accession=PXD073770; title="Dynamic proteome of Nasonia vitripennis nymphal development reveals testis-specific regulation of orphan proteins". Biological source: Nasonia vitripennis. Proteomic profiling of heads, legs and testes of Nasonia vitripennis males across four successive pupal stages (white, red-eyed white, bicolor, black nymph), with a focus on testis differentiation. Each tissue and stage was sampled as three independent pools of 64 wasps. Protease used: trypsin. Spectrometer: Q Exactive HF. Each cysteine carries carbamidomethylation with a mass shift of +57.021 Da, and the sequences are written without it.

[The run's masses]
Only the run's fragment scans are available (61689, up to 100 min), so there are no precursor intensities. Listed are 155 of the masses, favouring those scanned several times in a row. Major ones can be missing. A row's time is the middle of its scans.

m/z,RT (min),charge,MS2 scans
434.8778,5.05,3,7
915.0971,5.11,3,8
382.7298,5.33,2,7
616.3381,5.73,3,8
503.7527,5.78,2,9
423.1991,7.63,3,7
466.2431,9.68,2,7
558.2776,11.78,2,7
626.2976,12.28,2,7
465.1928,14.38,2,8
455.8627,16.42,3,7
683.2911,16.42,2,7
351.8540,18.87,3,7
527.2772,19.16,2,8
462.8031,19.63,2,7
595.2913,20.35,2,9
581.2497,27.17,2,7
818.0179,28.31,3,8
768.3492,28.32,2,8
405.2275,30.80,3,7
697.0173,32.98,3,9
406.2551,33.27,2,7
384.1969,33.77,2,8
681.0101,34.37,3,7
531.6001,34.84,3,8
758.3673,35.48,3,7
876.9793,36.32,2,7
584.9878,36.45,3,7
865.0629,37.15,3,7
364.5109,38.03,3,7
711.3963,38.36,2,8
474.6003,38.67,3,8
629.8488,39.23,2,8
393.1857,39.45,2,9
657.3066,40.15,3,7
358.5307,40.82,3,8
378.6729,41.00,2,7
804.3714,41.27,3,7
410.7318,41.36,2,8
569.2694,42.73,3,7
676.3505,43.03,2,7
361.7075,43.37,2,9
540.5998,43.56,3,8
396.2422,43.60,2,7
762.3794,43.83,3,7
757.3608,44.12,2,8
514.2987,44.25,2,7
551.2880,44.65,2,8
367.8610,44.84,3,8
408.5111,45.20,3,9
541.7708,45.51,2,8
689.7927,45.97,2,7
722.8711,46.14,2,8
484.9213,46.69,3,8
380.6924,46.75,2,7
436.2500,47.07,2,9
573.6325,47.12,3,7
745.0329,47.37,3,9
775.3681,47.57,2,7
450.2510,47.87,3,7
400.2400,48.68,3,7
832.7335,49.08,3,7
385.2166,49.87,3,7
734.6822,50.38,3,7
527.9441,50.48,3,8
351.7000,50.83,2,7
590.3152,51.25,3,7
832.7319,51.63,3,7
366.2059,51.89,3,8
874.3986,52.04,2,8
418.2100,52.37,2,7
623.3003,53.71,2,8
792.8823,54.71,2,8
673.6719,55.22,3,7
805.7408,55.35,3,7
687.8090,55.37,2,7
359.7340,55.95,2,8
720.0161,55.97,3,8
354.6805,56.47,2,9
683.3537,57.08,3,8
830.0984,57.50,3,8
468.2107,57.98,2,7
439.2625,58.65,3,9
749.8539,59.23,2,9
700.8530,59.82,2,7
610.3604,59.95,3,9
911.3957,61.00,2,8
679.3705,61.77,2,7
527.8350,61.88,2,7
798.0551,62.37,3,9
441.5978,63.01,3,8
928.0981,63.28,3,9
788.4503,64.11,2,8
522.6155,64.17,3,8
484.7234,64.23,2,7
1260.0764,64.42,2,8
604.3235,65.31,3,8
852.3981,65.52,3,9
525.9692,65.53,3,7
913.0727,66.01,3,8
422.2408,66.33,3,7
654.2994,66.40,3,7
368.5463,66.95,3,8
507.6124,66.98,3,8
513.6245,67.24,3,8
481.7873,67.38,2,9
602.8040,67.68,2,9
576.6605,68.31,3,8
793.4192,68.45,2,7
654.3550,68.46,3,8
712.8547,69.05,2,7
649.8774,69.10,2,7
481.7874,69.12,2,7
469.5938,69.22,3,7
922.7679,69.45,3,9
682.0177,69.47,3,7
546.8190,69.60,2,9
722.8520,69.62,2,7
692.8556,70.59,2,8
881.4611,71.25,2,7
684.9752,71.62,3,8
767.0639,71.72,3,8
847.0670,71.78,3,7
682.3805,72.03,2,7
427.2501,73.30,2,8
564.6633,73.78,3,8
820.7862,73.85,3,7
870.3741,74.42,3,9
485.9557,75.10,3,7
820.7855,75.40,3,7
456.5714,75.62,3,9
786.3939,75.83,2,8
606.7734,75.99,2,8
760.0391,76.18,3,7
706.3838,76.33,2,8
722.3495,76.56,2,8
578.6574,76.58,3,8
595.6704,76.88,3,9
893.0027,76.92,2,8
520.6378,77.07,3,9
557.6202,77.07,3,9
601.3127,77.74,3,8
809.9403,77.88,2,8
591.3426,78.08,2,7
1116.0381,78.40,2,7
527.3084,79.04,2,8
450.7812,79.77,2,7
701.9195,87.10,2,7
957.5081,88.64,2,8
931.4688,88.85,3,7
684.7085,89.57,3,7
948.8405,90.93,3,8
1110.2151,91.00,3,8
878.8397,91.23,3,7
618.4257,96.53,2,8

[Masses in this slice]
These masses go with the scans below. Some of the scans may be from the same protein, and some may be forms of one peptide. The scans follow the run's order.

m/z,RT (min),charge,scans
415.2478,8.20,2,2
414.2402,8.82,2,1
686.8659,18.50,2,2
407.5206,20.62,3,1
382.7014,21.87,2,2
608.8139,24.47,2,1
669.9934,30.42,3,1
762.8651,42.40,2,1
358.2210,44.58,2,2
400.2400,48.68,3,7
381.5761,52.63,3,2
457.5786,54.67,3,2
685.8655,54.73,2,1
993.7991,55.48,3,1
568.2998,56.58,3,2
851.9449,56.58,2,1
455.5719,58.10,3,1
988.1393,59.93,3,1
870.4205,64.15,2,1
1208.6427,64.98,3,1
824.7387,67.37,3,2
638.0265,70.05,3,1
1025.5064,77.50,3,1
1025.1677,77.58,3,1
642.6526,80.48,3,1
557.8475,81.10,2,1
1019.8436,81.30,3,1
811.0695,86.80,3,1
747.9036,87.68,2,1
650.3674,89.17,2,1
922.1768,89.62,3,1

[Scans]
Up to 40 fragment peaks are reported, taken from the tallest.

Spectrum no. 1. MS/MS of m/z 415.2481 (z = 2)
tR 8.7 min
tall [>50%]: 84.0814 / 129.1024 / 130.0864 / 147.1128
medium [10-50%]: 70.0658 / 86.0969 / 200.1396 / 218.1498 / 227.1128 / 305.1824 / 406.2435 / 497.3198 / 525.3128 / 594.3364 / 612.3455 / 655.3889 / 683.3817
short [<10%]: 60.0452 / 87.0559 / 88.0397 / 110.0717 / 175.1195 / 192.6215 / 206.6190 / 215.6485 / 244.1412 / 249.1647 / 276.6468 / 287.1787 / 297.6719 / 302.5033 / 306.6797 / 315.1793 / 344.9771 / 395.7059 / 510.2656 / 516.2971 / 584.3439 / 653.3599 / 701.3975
Match: SRAPISAK (99%)
Explained peaks:
60.05 a(1)
70.07 immonium P
84.08 immonium K-17
86.10 immonium L/I
129.10 y(1)-18
130.09 y(1)-17
147.11 y(1)
200.14 y(2)-18
206.62 b(4)(2+)
218.15 y(2)
227.11 b(2)-17
244.14 b(2)
287.18 a(3)
297.67 b(6)-18(2+)
305.18 y(3)
306.68 b(6)(2+)
315.18 b(3)
406.24 precursor-18(2+)
497.32 a(5)
525.31 b(5)
594.34 b(6)-18
612.35 b(6)
655.39 a(7)
683.38 b(7)

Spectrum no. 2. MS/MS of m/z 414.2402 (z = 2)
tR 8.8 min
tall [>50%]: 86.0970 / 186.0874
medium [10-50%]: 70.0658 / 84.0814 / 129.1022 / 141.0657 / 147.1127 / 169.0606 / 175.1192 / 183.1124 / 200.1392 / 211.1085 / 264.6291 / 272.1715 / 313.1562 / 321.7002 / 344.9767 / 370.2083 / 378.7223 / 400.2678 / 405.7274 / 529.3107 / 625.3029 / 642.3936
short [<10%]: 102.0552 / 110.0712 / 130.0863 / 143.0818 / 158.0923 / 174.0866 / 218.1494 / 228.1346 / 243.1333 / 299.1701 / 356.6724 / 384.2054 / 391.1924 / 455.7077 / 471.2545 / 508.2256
Match: ANLEKPR (99%)
Explained peaks:
70.07 immonium P
84.08 immonium K-17
86.10 immonium L/I
102.06 immonium E
158.09 a(2)
169.06 b(2)-17
175.12 y(1)
186.09 b(2)
200.14 NL-28 internal
228.13 NL internal
243.13 LE internal
272.17 y(2)
299.17 b(3)
321.70 y(5)(2+)
370.21 y(6)-17(2+)
378.72 y(6)(2+)
400.27 y(3)
405.73 precursor-17(2+)
529.31 y(4)
642.39 y(5)

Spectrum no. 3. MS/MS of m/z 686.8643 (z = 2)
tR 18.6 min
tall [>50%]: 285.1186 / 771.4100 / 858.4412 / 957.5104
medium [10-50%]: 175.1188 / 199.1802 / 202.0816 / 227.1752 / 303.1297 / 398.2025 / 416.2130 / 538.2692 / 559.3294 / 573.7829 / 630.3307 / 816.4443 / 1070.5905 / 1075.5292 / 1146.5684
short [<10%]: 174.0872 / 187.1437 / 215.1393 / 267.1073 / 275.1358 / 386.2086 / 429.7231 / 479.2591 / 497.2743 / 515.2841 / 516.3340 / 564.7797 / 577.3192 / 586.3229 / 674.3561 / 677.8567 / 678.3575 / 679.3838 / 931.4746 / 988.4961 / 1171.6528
Match: NSTIVSPDAGGAKR (99%)
Explained peaks:
174.09 a(2)
175.12 y(1)
187.14 TI-28 internal
202.08 b(2)
215.14 TI internal
275.14 a(3)
285.12 b(3)-18
303.13 b(3)
386.21 y(8)(2+)
398.20 b(4)-18
416.21 b(4)
429.72 y(9)(2+)
479.26 y(10)(2+)
497.27 b(5)-18
515.28 b(5)
559.33 y(6)
577.32 y(12)-18(2+)
586.32 y(12)(2+)
674.36 y(7)
677.86 precursor-18(2+)
678.36 precursor-18(2+) iso1
771.41 y(8)
858.44 y(9)
957.51 y(10)
1070.59 y(11)
Another precursor seems to contribute: LLASGDHYVNKR, charge 2, m/z 686.87; its peaks: b(2) 227.18, y(5) 679.38, y(6) 816.44, y(7) 931.47, y(8) 988.50, y(9) 1075.53, y(10) 1146.57

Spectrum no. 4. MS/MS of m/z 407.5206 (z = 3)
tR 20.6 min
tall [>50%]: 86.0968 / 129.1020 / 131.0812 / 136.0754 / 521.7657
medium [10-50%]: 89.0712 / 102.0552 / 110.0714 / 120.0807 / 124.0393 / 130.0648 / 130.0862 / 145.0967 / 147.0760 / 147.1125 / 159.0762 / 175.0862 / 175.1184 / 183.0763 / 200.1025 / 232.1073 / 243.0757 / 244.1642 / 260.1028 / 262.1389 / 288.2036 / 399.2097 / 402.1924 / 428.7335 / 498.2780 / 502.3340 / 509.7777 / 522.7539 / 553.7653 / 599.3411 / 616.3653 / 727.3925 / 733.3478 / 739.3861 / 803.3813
Match: SSYFDGEKER via the M+3 peak (30%); alternatively something else (70%)
Explained peaks:
102.06 immonium E
120.08 immonium F
136.08 immonium Y
147.08 a(2)
175.12 y(1)
733.35 y(6)

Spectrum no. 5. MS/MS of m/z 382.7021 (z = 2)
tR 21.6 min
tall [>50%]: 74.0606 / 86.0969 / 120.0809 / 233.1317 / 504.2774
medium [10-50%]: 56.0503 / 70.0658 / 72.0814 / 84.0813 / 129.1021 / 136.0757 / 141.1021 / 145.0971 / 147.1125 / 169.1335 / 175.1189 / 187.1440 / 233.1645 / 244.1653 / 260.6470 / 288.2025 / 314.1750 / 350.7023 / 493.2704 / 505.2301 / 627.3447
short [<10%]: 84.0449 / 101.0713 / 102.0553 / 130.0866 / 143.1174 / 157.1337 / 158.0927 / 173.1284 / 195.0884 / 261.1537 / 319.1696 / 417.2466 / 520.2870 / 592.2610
Match: unassigned

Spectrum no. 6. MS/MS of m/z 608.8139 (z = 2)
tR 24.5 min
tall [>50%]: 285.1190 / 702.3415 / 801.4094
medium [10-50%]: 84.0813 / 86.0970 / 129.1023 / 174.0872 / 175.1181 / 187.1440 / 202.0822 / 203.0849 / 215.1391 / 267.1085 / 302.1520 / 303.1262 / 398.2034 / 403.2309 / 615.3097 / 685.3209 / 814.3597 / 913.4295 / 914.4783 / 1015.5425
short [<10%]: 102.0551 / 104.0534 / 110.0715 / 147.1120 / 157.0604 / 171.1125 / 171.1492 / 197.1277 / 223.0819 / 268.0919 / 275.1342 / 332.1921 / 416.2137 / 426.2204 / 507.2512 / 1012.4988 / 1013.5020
Against scan 3, the neutral mass is about 156.10 Da lighter. Recurring here: scan 3's b(2), b(3) and b(4). Moved by the same mass: that scan's y(6) to 403.23 (y(5) here), y(8) to 615.31 (y(7) here), y(9) to 702.34 (y(8) here), y(10) to 801.41 (y(9) here).
Match: NSTIVSPDAGGAK (99%)
Explained peaks:
84.08 immonium K-17
86.10 immonium L/I
129.10 y(1)-18
147.11 y(1)
174.09 a(2)
187.14 TI-28 internal
197.13 TI-18 internal
202.08 b(2)
215.14 TI internal
275.13 a(3)
285.12 b(3)-18
303.13 b(3)
332.19 y(4)
398.20 b(4)-18
403.23 y(5)
416.21 b(4)
615.31 y(7)
685.32 y(8)-17
702.34 y(8)
801.41 y(9)
1015.54 y(11)

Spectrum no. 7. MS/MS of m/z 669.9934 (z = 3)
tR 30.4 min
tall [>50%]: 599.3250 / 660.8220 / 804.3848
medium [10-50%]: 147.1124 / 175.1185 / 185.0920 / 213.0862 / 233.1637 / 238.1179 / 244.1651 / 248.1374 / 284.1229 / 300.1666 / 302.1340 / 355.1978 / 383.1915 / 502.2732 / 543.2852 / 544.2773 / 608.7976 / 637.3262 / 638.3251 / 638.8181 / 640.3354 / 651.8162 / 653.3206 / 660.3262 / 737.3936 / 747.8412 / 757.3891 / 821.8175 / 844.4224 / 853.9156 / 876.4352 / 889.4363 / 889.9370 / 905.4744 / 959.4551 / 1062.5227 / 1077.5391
Match: ETAVLYDEKDSSAPAQQR (99%)
Explained peaks:
175.12 y(1)
213.09 b(2)-18
284.12 b(3)-18
300.17 y(5)(2+)
302.13 b(3)
383.19 b(4)-18
502.27 y(4)
544.28 y(10)(2+)
599.33 y(5)
608.80 y(11)(2+)
747.84 y(13)(2+)
757.39 y(7)
804.38 y(14)(2+)
844.42 y(8)
853.92 y(15)(2+)
889.44 y(16)(2+)
889.94 y(16)(2+) iso1
959.46 y(9)

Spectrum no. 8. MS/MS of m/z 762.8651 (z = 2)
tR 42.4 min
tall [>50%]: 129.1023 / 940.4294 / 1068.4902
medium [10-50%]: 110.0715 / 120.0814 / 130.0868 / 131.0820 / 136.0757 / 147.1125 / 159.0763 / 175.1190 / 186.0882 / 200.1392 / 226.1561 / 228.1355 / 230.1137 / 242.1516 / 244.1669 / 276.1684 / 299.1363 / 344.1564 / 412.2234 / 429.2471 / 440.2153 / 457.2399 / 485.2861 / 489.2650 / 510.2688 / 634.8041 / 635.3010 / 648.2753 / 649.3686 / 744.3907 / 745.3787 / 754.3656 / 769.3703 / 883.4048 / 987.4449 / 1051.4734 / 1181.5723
Match: TGANIQGNCVSFTR (99%)
Explained peaks:
120.08 immonium F
131.08 a(2)
159.08 b(2)
175.12 y(1)
186.09 AN internal
200.14 NI-28 internal
228.14 NI internal
230.11 b(3)
242.15 IQ internal
276.17 y(2)
344.16 b(4)
429.25 a(5)
440.22 b(5)-17
457.24 b(5)
510.27 y(4)
769.37 y(6)
883.40 y(7)
940.43 y(8)
1068.49 y(9)
1181.57 y(10)

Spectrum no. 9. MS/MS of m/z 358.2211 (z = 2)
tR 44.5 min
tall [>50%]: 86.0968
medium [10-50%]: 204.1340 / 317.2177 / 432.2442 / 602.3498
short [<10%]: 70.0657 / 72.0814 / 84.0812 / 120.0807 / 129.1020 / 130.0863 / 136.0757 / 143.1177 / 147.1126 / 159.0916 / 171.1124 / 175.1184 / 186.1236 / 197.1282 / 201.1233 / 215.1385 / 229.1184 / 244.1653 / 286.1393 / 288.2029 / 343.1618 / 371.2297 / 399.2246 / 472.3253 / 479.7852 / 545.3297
Match: LGIDIGK (99%)
Explained peaks:
84.08 immonium K-17
86.10 immonium L/I
129.10 y(1)-18
130.09 y(1)-17
143.12 a(2)
147.11 y(1)
171.11 b(2)
186.12 y(2)-18
201.12 ID-28 internal
204.13 y(2)
229.12 ID internal
286.14 GID internal
317.22 y(3)
371.23 a(4)
399.22 b(4)
432.24 y(4)
545.33 y(5)
602.35 y(6)

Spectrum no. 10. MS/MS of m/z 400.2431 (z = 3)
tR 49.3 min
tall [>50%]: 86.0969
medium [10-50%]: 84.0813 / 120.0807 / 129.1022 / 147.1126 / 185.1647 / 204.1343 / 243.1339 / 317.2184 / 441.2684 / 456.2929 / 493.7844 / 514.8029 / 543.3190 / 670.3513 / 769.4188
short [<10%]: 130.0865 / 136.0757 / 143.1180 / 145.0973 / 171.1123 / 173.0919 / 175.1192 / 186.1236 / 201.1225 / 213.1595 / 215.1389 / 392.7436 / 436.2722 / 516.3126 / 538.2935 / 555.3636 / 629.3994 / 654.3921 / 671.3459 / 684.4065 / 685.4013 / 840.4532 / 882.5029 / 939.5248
Compared with scan 9, this peptide measures about 483.28 Da heavier. Recurring here: that scan's y(1), y(2) and y(3). Shifted by that mass: scan 9's b(2) to 654.39 (b(6) here), b(4) to 882.50 (b(8) here).
Match: IVDRLGIDIGK (99%)
Explained peaks:
84.08 immonium K-17
86.10 immonium L/I
129.10 y(1)-18
130.09 y(1)-17
143.12 LG-28 internal
147.11 y(1)
171.11 LG internal
185.16 a(2)
186.12 y(2)-18
204.13 y(2)
213.16 b(2)
317.22 y(3)
436.27 y(8)(2+)
493.78 y(9)(2+)
543.32 y(10)(2+)
654.39 b(6)
882.50 b(8)

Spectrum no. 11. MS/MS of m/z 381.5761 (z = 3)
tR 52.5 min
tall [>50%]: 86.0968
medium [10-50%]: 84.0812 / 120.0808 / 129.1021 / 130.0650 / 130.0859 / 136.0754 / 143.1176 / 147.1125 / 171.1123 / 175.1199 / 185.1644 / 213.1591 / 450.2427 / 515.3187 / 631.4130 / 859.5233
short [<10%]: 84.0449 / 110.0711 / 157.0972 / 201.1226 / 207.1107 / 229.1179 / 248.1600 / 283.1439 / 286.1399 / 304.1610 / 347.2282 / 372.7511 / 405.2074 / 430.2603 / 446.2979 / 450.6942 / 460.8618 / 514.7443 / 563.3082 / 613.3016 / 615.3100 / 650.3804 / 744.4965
Relative to scan 9, this peptide measures about 427.28 Da heavier. Shared peaks include that scan's b(2) and y(1). Moved by the same mass: that scan's y(2) to 631.41 (y(6) here), y(3) to 744.50 (y(7) here), y(4) to 859.52 (y(8) here).
Match: LGIDIGKVVTK (99%)
Explained peaks:
84.08 immonium K-17
86.10 immonium L/I
129.10 y(1)-18
130.09 y(1)-17
143.12 a(2)
147.11 y(1)
171.11 b(2)
201.12 VT internal
229.12 ID internal
248.16 y(2)
286.14 GID internal
347.23 y(3)
372.75 y(7)(2+)
430.26 y(8)(2+)
446.30 y(4)
515.32 y(10)(2+)
631.41 y(6)
744.50 y(7)
859.52 y(8)

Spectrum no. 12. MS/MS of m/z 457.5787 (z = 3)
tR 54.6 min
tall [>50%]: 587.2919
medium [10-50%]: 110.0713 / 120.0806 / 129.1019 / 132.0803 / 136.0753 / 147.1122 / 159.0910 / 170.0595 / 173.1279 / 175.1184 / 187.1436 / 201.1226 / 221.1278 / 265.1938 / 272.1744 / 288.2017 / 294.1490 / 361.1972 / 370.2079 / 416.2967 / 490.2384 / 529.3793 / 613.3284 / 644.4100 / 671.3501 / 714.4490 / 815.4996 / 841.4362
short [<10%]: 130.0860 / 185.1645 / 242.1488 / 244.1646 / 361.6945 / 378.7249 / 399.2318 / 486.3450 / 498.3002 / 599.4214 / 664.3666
Match: WIKENIPEWR (99%)
Explained peaks:
159.09 immonium W
175.12 y(1)
272.17 a(2)
294.15 y(4)(2+)
361.20 y(2)
490.24 y(3)
587.29 y(4)
671.35 b(5)

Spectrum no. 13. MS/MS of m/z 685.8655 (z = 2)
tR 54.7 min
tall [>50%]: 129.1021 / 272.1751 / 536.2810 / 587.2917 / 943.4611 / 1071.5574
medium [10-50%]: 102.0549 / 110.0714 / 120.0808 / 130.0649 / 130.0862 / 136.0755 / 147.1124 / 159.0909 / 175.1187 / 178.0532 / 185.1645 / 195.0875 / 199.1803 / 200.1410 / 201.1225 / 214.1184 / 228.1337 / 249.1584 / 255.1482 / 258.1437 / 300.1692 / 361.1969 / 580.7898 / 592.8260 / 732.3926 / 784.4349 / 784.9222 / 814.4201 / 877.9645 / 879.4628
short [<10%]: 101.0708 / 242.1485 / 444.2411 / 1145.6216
Same neutral mass as scan 12, in a different charge state and at about the same time. The peaks in common include that scan's y(1), y(2) and y(4).
Match: WIKENIPEWR (99%)
Explained peaks:
102.05 immonium E
159.09 immonium W
175.12 y(1)
200.14 NI-28 internal
228.13 NI internal
258.14 KE internal
272.18 a(2)
300.17 b(2)
361.20 y(2)
536.28 y(8)(2+)
587.29 y(4)
592.83 y(9)(2+)
784.43 b(6)
814.42 y(6)
943.46 y(7)
1071.56 y(8)

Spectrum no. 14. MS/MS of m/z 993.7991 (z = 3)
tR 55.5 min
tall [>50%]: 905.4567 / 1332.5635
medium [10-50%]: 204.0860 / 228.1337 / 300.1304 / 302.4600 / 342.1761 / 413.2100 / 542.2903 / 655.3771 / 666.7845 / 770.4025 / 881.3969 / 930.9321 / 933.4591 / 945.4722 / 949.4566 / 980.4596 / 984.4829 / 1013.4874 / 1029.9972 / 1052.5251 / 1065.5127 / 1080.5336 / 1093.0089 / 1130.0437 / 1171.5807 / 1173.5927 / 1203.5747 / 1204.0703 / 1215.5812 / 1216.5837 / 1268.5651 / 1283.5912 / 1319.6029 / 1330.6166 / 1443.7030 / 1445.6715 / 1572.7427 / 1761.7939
Match: INNACFEAVVVTNTIPQDAHM(ox)KDCSK via the M+1 peak (90%)
Explained peaks:
228.13 b(2)
300.13 NNA internal
342.18 b(3)
413.21 b(4)
666.78 y(11)(2+)
881.40 y(15)(2+)
930.93 y(16)(2+)
980.46 y(17)(2+)
1030.00 y(18)(2+)
1065.51 y(19)(2+)
1130.04 y(20)(2+)
1171.58 y(21)-64(2+)
1203.57 y(21)(2+)
1204.07 y(21)(2+) iso1
1268.57 y(11)-64
1283.59 y(22)(2+)
1332.56 y(11)
1761.79 y(15)

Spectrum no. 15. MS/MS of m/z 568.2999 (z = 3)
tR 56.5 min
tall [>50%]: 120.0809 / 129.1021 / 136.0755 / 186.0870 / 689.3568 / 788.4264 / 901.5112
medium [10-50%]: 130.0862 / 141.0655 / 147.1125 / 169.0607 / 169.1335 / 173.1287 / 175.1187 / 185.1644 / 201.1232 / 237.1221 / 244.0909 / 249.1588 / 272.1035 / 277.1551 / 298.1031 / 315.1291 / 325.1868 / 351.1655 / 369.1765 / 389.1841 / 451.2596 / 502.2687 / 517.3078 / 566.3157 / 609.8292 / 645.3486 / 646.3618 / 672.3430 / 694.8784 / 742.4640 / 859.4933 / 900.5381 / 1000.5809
Match: ANEVASMVLVGDVKDR (99%)
Explained peaks:
169.06 b(2)-17
175.12 y(1)
186.09 b(2)
244.09 NE internal
298.10 b(3)-17
315.13 b(3)
389.18 VASM internal
451.26 y(8)(2+)
517.31 y(4)
566.32 y(10)(2+)
609.83 y(11)(2+)
645.35 y(12)(2+)
689.36 y(6)
694.88 y(13)(2+)
788.43 y(7)
901.51 y(8)
1000.58 y(9)

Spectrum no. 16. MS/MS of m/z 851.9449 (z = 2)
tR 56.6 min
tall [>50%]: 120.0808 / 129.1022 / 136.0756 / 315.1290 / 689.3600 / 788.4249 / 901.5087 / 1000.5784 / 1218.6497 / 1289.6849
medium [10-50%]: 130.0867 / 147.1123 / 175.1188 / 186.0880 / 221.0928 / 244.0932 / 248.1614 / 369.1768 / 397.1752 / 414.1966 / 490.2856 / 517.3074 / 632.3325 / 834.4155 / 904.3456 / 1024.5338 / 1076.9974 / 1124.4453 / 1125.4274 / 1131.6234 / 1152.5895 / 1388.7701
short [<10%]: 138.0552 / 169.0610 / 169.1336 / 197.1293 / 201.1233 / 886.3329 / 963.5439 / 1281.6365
Same neutral mass as scan 15, at another charge and at about the same time. Recurring here: that scan's b(2), b(3), y(1), y(4), y(6), y(7), y(8) and y(9).
Match: ANEVASMVLVGDVKDR (99%)
Explained peaks:
169.06 b(2)-17
175.12 y(1)
186.09 b(2)
244.09 NE internal
315.13 b(3)
397.18 b(4)-17
414.20 b(4)
517.31 y(4)
632.33 y(5)
689.36 y(6)
788.42 y(7)
901.51 y(8)
1000.58 y(9)
1131.62 y(10)
1218.65 y(11)
1289.68 y(12)
1388.77 y(13)

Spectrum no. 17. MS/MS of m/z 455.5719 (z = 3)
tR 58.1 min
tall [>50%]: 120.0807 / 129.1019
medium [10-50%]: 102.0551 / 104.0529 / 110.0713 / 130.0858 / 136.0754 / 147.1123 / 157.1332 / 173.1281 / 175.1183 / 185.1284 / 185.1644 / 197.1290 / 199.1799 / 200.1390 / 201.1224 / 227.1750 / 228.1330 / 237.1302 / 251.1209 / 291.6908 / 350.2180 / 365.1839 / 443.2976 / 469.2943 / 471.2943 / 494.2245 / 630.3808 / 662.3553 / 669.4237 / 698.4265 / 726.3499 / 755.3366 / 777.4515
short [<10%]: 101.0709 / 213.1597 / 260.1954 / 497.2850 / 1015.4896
Match: IVHFIGGFESMK (99%)
Explained peaks:
102.06 immonium E
104.05 immonium M
110.07 immonium H
120.08 immonium F
129.10 y(1)-18
130.09 y(1)-17
147.11 y(1)
185.16 a(2)
213.16 b(2)
228.13 IGG internal
350.22 b(3)
365.18 y(3)
469.29 a(4)
494.22 y(4)
497.29 b(4)
755.34 y(7)
1015.49 y(9)

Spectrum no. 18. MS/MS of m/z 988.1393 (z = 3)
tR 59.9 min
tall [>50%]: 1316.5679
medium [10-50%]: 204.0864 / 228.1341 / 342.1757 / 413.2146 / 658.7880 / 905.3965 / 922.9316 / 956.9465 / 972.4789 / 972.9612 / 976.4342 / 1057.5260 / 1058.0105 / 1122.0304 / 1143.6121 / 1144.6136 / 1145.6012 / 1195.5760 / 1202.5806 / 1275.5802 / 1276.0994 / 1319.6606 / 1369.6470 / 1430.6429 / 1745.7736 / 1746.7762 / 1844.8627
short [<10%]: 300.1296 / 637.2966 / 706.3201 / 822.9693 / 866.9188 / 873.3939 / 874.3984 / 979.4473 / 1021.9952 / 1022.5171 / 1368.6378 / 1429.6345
Match: INNACFEAVVVTNTIPQDAHMKDCSK (90%)
Explained peaks:
228.13 b(2)
300.13 NNA internal
342.18 b(3)
413.21 b(4)
637.30 y(5)
658.79 y(11)(2+)
706.32 y(12)-18(2+)
873.39 y(15)(2+)
905.40 y(7)
922.93 y(16)(2+)
972.48 y(17)(2+)
976.43 y(8)
1022.00 y(18)(2+)
1057.53 y(19)(2+)
1122.03 y(20)(2+)
1195.58 y(21)(2+)
1275.58 y(22)(2+)
1276.10 b(23)-18(2+)
1316.57 y(11)
1429.63 y(12)
1430.64 y(12) iso1
1745.77 y(15)
1746.78 y(15) iso1
1844.86 y(16)

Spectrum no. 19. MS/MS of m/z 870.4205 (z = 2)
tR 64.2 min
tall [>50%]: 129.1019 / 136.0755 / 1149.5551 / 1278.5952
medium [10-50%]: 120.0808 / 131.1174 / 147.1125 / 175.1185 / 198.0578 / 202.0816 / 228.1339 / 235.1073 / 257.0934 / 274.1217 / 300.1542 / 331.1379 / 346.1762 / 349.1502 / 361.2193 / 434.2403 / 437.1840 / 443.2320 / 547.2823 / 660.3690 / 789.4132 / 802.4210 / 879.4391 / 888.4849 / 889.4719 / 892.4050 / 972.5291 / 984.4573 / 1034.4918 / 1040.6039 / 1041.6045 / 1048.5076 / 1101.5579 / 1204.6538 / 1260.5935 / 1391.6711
Match: FSNLETCVEIGESVR (99%)
Explained peaks:
120.08 immonium F
175.12 y(1)
202.08 SN internal
228.13 NL internal
235.11 b(2)
300.15 EIG internal
331.14 b(3)-18
349.15 b(3)
361.22 y(3)
547.28 y(5)
660.37 y(6)
789.41 y(7)
888.48 y(8)
1048.51 y(9)
1149.56 y(10)
1260.59 y(11)-18
1278.60 y(11)
1391.67 y(12)

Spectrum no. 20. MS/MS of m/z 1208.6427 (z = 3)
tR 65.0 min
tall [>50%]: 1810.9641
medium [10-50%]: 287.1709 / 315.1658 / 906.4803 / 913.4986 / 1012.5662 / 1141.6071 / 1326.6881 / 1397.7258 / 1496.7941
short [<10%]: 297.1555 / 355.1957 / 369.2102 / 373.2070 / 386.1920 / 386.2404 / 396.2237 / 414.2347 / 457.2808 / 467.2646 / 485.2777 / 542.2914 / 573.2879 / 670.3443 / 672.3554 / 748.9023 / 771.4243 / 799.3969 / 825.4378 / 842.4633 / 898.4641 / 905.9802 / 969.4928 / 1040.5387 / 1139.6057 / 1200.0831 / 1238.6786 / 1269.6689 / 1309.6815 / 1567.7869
Match: AKDVTNTAPNANPTQSVIRLQSLLVGCQALPSEK via the M+3 peak (50%); alternatively something else (50%)
Explained peaks:
297.16 b(3)-18
315.17 b(3)
386.24 a(4)
396.22 b(4)-18
414.23 b(4)
898.46 b(9)
1496.79 y(28)(2+)
1810.96 precursor(2+)

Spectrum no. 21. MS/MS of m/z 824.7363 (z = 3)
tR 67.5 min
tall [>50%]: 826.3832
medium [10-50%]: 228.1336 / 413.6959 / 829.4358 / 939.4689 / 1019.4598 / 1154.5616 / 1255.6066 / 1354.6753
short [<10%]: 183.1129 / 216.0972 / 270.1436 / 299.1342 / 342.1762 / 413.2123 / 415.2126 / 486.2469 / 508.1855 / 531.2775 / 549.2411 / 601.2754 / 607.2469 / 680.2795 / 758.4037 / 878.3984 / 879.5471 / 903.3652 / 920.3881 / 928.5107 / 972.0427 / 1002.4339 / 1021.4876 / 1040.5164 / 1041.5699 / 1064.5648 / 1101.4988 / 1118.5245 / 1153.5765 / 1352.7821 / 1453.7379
Relative to scan 18, this peptide measures about 490.21 Da lighter. The peaks in common include that scan's b(2), b(3) and b(4). Moved by the same mass: scan 18's y(16) to 1354.68 (y(12) here).
Match: INNACFEAVVVTNTIPQDAHMK (99%)
Explained peaks:
216.10 TN internal
228.13 b(2)
342.18 b(3)
413.21 b(4)
413.70 y(7)(2+)
415.21 y(3)
486.25 y(4)
508.19 ACFE internal
549.24 PQDAH internal
601.28 y(5)
680.28 PQDAHM internal
826.38 y(7)
903.37 b(8)-17
920.39 b(8)
939.47 y(8)
1002.43 b(9)-17
1019.46 b(9)
1021.49 y(18)-18(2+)
1040.52 y(9)
1101.50 b(10)-17
1118.52 b(10)
1154.56 y(10)
1255.61 y(11)
1354.68 y(12)
1453.74 y(13)

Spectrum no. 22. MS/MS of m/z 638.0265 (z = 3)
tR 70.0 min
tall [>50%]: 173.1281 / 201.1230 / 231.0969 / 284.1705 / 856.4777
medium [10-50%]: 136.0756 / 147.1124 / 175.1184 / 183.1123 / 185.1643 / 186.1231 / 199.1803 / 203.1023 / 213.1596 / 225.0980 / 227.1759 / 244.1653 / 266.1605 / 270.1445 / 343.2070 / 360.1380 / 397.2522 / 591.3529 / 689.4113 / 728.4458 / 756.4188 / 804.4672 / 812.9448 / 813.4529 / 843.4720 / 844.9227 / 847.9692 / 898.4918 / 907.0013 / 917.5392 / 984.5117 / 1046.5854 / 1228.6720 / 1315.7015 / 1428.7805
Match: VTSIADRLNVDFALIHK (99%)
Explained peaks:
147.11 y(1)
173.13 a(2)
183.11 b(2)-18
199.18 LI-28 internal
201.12 b(2)
227.18 LI internal
266.16 y(2)-18
270.14 b(3)-18
284.17 y(2)
397.25 y(3)
728.45 y(6)
756.42 y(13)(2+)
843.47 y(7)
847.97 y(15)-17(2+)
856.48 b(8)
898.49 y(16)-17(2+)
907.00 y(16)(2+)

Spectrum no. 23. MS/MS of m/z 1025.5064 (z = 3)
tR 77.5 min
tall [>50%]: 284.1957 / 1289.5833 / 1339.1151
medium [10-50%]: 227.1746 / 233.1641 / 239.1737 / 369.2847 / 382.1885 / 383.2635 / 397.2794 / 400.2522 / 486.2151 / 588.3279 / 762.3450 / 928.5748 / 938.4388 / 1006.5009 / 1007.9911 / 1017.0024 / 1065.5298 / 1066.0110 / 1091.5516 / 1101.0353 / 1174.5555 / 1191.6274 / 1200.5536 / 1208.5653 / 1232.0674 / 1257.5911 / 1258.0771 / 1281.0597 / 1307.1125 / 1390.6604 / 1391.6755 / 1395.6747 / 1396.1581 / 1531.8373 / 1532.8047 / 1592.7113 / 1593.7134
Match: VAILVDDM(ox)ADTCGTICHAADKLVEAGALK via the M+1 peak (90%)
Explained peaks:
227.17 IL internal
284.20 b(3)
369.28 a(4)
397.28 b(4)
588.33 y(6)
928.57 y(9)
1007.99 y(19)(2+)
1065.53 y(20)(2+)
1101.04 y(21)(2+)
1174.56 y(22)(2+)
1232.07 y(23)(2+)
1281.06 y(24)-17(2+)
1289.58 y(24)(2+)
1307.11 y(25)-64(2+)
1339.12 y(25)(2+)
1395.67 y(26)(2+)

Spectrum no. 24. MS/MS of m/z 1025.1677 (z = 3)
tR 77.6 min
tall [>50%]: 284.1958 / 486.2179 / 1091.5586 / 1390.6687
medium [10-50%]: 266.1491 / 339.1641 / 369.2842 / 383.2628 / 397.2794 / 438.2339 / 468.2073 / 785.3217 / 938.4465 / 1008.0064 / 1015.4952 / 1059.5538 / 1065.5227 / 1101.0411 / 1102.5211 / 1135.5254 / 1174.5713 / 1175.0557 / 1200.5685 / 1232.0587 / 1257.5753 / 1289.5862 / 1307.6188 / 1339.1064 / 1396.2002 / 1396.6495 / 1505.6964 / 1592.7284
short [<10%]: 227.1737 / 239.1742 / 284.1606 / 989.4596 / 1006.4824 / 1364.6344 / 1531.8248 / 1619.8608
Match: VAILVDDM(ox)ADTCGTICHAADKLVEAGALK (90%)
Explained peaks:
284.20 b(3)
369.28 a(4)
397.28 b(4)
1008.01 y(19)(2+)
1065.52 y(20)(2+)
1101.04 y(21)(2+)
1174.57 y(22)(2+)
1232.06 y(23)(2+)
1289.59 y(24)(2+)
1339.11 y(25)(2+)
Another precursor seems to contribute: ATPSVSDPSDPNASLMSLMK, charge 2, m/z 1024.49; its peaks: y(10) 1091.56, y(13) 1390.67, y(14) 1505.70, y(15) 1592.73

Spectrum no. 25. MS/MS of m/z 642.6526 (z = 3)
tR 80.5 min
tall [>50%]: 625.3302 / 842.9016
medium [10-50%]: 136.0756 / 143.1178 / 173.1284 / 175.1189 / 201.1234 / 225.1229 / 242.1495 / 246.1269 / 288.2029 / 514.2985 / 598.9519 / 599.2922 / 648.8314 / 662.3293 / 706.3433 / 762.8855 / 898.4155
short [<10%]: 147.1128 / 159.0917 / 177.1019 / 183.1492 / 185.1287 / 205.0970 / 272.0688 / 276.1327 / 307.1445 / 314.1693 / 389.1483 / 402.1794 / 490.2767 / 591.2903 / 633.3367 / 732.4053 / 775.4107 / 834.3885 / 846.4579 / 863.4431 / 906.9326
Match: IQCIDVSMMFAEAVRR (90%)
Explained peaks:
175.12 y(1)
225.12 b(2)-17
242.15 b(2)
389.15 CID internal
402.18 b(3)
599.29 y(10)(2+)
648.83 y(11)(2+)
706.34 y(12)(2+)
762.89 y(13)(2+)
834.39 y(14)-17(2+)
842.90 y(14)(2+)
898.42 y(15)-17(2+)
906.93 y(15)(2+)
Another precursor seems to contribute: GFAFMVFQNPK, charge 2, m/z 643.32; its peaks: y(1) 147.11, b(2) 205.10, b(3) 276.13, y(5) 633.34, y(6) 732.41, y(7) 863.44

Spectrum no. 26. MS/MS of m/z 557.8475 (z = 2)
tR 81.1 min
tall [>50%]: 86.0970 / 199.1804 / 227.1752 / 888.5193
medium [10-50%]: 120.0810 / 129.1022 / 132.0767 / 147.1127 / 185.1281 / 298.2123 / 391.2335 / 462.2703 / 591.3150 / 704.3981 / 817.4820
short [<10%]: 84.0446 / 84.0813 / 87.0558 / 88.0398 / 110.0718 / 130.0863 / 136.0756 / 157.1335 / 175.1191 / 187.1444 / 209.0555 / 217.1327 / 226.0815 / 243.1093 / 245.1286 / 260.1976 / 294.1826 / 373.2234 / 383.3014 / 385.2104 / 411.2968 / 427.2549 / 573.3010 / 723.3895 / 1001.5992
Match: LLALIEAPFK (99%)
Explained peaks:
84.04 immonium E-18
84.08 immonium K-17
86.10 immonium L/I
120.08 immonium F
129.10 y(1)-18
130.09 y(1)-17
147.11 y(1)
157.13 LA-28 internal
185.13 LA internal
199.18 a(2)
217.13 PF-28 internal
227.18 b(2)
245.13 PF internal
294.18 y(2)
298.21 b(3)
373.22 y(3)-18
383.30 a(4)
391.23 y(3)
411.30 b(4)
427.25 ALIE internal
462.27 y(4)
573.30 y(5)-18
591.32 y(5)
704.40 y(6)
817.48 y(7)
888.52 y(8)
1001.60 y(9)

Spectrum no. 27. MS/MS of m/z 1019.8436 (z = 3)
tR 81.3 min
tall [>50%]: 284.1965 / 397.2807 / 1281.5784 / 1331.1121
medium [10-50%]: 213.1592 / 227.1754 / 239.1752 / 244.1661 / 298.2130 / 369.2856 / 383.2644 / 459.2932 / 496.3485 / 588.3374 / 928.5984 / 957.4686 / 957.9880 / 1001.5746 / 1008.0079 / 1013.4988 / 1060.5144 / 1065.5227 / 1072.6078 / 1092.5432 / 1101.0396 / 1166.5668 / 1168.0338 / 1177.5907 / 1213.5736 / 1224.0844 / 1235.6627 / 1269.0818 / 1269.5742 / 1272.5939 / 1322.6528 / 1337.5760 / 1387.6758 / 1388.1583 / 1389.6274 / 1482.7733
Relative to scan 24, the neutral mass is about 15.97 Da lighter. Recurring here: that scan's b(3), b(4), y(19)(2+), y(20)(2+) and y(21)(2+). Shifted by that mass, divided by the ion's charge: that scan's y(22)(2+) to 1166.57, y(23)(2+) to 1224.08, y(24)(2+) to 1281.58, y(25)(2+) to 1331.11.
Match: VAILVDDMADTCGTICHAADKLVEAGALK (90%)
Explained peaks:
213.16 LV internal
227.18 IL internal
284.20 b(3)
298.21 AIL internal
369.29 a(4)
397.28 b(4)
459.29 y(5)
496.35 b(5)
588.34 y(6)
928.60 y(9)
957.47 y(18)(2+)
1008.01 y(19)(2+)
1065.52 y(20)(2+)
1092.54 y(21)-17(2+)
1101.04 y(21)(2+)
1166.57 y(22)(2+)
1224.08 y(23)(2+)
1272.59 y(24)-18(2+)
1281.58 y(24)(2+)
1331.11 y(25)(2+)
1387.68 y(26)(2+)
1482.77 y(14)

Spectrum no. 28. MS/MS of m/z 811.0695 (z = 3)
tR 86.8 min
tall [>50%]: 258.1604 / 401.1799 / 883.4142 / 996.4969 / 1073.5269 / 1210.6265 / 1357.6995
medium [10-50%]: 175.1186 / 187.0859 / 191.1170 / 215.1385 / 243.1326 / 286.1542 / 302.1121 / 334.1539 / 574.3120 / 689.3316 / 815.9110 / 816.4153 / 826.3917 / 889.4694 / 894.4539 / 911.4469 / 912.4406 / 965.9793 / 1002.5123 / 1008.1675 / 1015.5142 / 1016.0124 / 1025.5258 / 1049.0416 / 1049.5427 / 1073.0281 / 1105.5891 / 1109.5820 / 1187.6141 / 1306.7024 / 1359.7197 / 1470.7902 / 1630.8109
Match: unassigned

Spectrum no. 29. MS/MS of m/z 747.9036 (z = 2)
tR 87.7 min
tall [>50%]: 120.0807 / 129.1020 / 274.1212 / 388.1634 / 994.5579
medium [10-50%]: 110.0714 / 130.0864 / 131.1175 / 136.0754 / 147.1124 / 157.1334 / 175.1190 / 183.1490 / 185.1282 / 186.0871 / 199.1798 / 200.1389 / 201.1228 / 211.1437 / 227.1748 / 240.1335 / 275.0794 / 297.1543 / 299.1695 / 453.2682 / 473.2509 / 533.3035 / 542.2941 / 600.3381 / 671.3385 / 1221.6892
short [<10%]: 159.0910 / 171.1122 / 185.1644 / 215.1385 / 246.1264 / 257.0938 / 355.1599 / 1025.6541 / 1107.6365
Match: LCNLPLIEFFTK (99%)
Explained peaks:
120.08 immonium F
129.10 y(1)-18
130.09 y(1)-17
147.11 y(1)
183.15 LP-28 internal
199.18 LI-28 internal
211.14 LP internal
227.17 LI internal
246.13 a(2)
274.12 b(2)
275.08 CN internal
388.16 b(3)
453.27 PLIE internal
542.29 y(4)
600.34 PLIEF internal
671.34 y(5)
994.56 y(8)
1107.64 y(9)
1221.69 y(10)

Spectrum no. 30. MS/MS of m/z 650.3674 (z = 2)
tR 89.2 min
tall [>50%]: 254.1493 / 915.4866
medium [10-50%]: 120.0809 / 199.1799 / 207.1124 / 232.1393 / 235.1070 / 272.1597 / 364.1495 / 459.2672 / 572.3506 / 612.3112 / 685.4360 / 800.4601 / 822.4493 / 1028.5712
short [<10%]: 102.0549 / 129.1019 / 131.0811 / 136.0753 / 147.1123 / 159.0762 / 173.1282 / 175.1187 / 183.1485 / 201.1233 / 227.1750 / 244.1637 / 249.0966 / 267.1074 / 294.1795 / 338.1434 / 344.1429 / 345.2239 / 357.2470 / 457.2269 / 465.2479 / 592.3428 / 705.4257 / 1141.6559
Match: ASLIDDLLNLGR (99%)
Explained peaks:
131.08 a(2)
159.08 b(2)
173.13 SL-28 internal
175.12 y(1)
199.18 LI-28 internal
201.12 SL internal
227.18 LI internal
232.14 y(2)
244.16 a(3)
254.15 b(3)-18
272.16 b(3)
344.14 IDD internal
345.22 y(3)
457.23 LIDD internal
459.27 y(4)
572.35 y(5)
685.44 y(6)
800.46 y(7)
915.49 y(8)
1028.57 y(9)
1141.66 y(10)
Another precursor seems to contribute: SFELPIFGNFK, charge 2, m/z 649.84; its peaks: y(1) 147.11, b(2) 235.11, y(2) 294.18, b(3) 364.15, y(4) 465.25, y(5) 612.31, y(7) 822.45

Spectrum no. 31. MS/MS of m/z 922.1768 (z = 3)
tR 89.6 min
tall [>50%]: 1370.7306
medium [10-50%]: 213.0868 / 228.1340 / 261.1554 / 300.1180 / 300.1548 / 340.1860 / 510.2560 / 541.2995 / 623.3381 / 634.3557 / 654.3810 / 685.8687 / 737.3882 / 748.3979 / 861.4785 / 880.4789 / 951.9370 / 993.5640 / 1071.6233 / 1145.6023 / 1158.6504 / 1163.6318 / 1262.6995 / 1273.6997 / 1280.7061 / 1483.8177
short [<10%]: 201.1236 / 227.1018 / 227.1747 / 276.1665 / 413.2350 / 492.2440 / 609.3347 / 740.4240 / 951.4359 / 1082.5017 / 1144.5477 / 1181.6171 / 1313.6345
Match: LGELQIPEISTVLPDSPLLNPYLNK via the M+1 peak (99%)
Explained peaks:
201.12 IS internal
213.09 PD internal
227.10 PE internal
227.17 LL internal
228.13 LN internal
261.16 y(2)
300.12 PDS internal
300.15 b(3)
340.19 IPE internal
413.24 b(4)
510.26 PDSPL internal
541.30 b(5)
623.34 PDSPLL internal
634.36 y(5)
654.38 b(6)
685.87 y(12)(2+)
748.40 y(6)
861.48 y(7)
880.48 b(8)
993.56 b(9)
1071.62 y(9)
1158.65 y(10)
1163.63 b(11)-18
1262.70 b(12)-18
1280.71 b(12)
1370.73 y(12)
1483.82 y(13)

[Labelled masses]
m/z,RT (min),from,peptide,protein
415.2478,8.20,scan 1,SRAPISAK,ribose-phosphate diphosphokinase (A0A7M7IR62)
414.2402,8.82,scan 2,ANLEKPR,ribose-phosphate diphosphokinase (A0A7M7IR62)
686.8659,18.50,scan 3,NSTIVSPDAGGAKR,ribose-phosphate diphosphokinase (A0A7M7IR62)
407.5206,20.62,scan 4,SSYFDGEKER via the M+3 peak (only a guess),"Aminopeptidase N (A0A7M7QIJ2), if the peptide is right"
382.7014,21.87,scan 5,unlabelled,-
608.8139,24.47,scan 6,NSTIVSPDAGGAK,ribose-phosphate diphosphokinase (A0A7M7IR62)
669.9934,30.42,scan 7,ETAVLYDEKDSSAPAQQR,Aminopeptidase N (A0A7M7QIJ2)
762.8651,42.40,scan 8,TGANIQGNCVSFTR,Retinoblastoma-like protein 1 (A0A7M7GE55)
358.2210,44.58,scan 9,LGIDIGK,ribose-phosphate diphosphokinase (A0A7M7IR62)
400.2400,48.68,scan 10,IVDRLGIDIGK,ribose-phosphate diphosphokinase (A0A7M7IR62)
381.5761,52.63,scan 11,LGIDIGKVVTK,ribose-phosphate diphosphokinase (A0A7M7IR62)
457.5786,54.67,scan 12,WIKENIPEWR,ribose-phosphate diphosphokinase (A0A7M7IR62)
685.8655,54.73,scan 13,WIKENIPEWR,ribose-phosphate diphosphokinase (A0A7M7IR62)
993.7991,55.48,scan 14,INNACFEAVVVTNTIPQDAHM(ox)KDCSK via the M+1 peak,ribose-phosphate diphosphokinase (A0A7M7IR62)
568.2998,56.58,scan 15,ANEVASMVLVGDVKDR,ribose-phosphate diphosphokinase (A0A7M7IR62)
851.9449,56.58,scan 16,ANEVASMVLVGDVKDR,ribose-phosphate diphosphokinase (A0A7M7IR62)
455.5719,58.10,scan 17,IVHFIGGFESMK,Strictosidine synthase conserved region domain-containing protein (A0A7M7G615)
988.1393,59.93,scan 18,INNACFEAVVVTNTIPQDAHMKDCSK,ribose-phosphate diphosphokinase (A0A7M7IR62)
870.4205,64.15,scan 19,FSNLETCVEIGESVR,ribose-phosphate diphosphokinase (A0A7M7IR62)
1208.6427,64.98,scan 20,AKDVTNTAPNANPTQSVIRLQSLLVGCQALPSEK via the M+3 peak (uncertain),"Retinoblastoma-like protein 1 (A0A7M7GE55), if the peptide is right"
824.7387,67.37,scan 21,INNACFEAVVVTNTIPQDAHMK,ribose-phosphate diphosphokinase (A0A7M7IR62)
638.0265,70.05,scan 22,VTSIADRLNVDFALIHK,ribose-phosphate diphosphokinase (A0A7M7IR62)
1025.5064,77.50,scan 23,VAILVDDM(ox)ADTCGTICHAADKLVEAGALK via the M+1 peak,ribose-phosphate diphosphokinase (A0A7M7IR62)
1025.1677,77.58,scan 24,VAILVDDM(ox)ADTCGTICHAADKLVEAGALK,ribose-phosphate diphosphokinase (A0A7M7IR62)
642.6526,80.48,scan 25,IQCIDVSMMFAEAVRR,ribose-phosphate diphosphokinase (A0A7M7IR62)
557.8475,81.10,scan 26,LLALIEAPFK,Strictosidine synthase conserved region domain-containing protein (A0A7M7G615)
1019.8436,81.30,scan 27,VAILVDDMADTCGTICHAADKLVEAGALK,ribose-phosphate diphosphokinase (A0A7M7IR62)
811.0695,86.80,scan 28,unlabelled,-
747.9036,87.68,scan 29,LCNLPLIEFFTK,Retinoblastoma-like protein 1 (A0A7M7GE55)
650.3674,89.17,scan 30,ASLIDDLLNLGR,Aminopeptidase N (A0A7M7QIJ2)
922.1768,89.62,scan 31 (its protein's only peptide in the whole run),LGELQIPEISTVLPDSPLLNPYLNK via the M+1 peak,Poly(A)-specific ribonuclease RNA-binding domain-containing protein (A0A7M7QH52) (rests on one peptide)

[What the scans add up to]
- Scans 1, 2, 3, 6, 9, 10, 11, 12, 13, 14, 15, 16, 18, 19, 21, 22, 23, 24, 25 and 27: 15 peptides of ribose-phosphate diphosphokinase (A0A7M7IR62). These scans cover residues 44-50, 77-91, 93-107, 186-193, 237-277, 282-326 and 344-385 of its 401 residues.
- Scans 7 and 30: 2 peptides of Aminopeptidase N (A0A7M7QIJ2). These scans cover residues 304-321 and 1485-1496 of its 2692 residues. Scan 4 may belong here too.
- Scans 8 and 29: 2 peptides of Retinoblastoma-like protein 1 (A0A7M7GE55). These scans cover residues 72-85 and 89-100 of its 1030 residues. Scan 20 may belong here too.
- Scans 17 and 26: 2 peptides of Strictosidine synthase conserved region domain-containing protein (100118395, A0A7M7G615). These scans cover residues 311-320 and 334-345 of its 544 residues.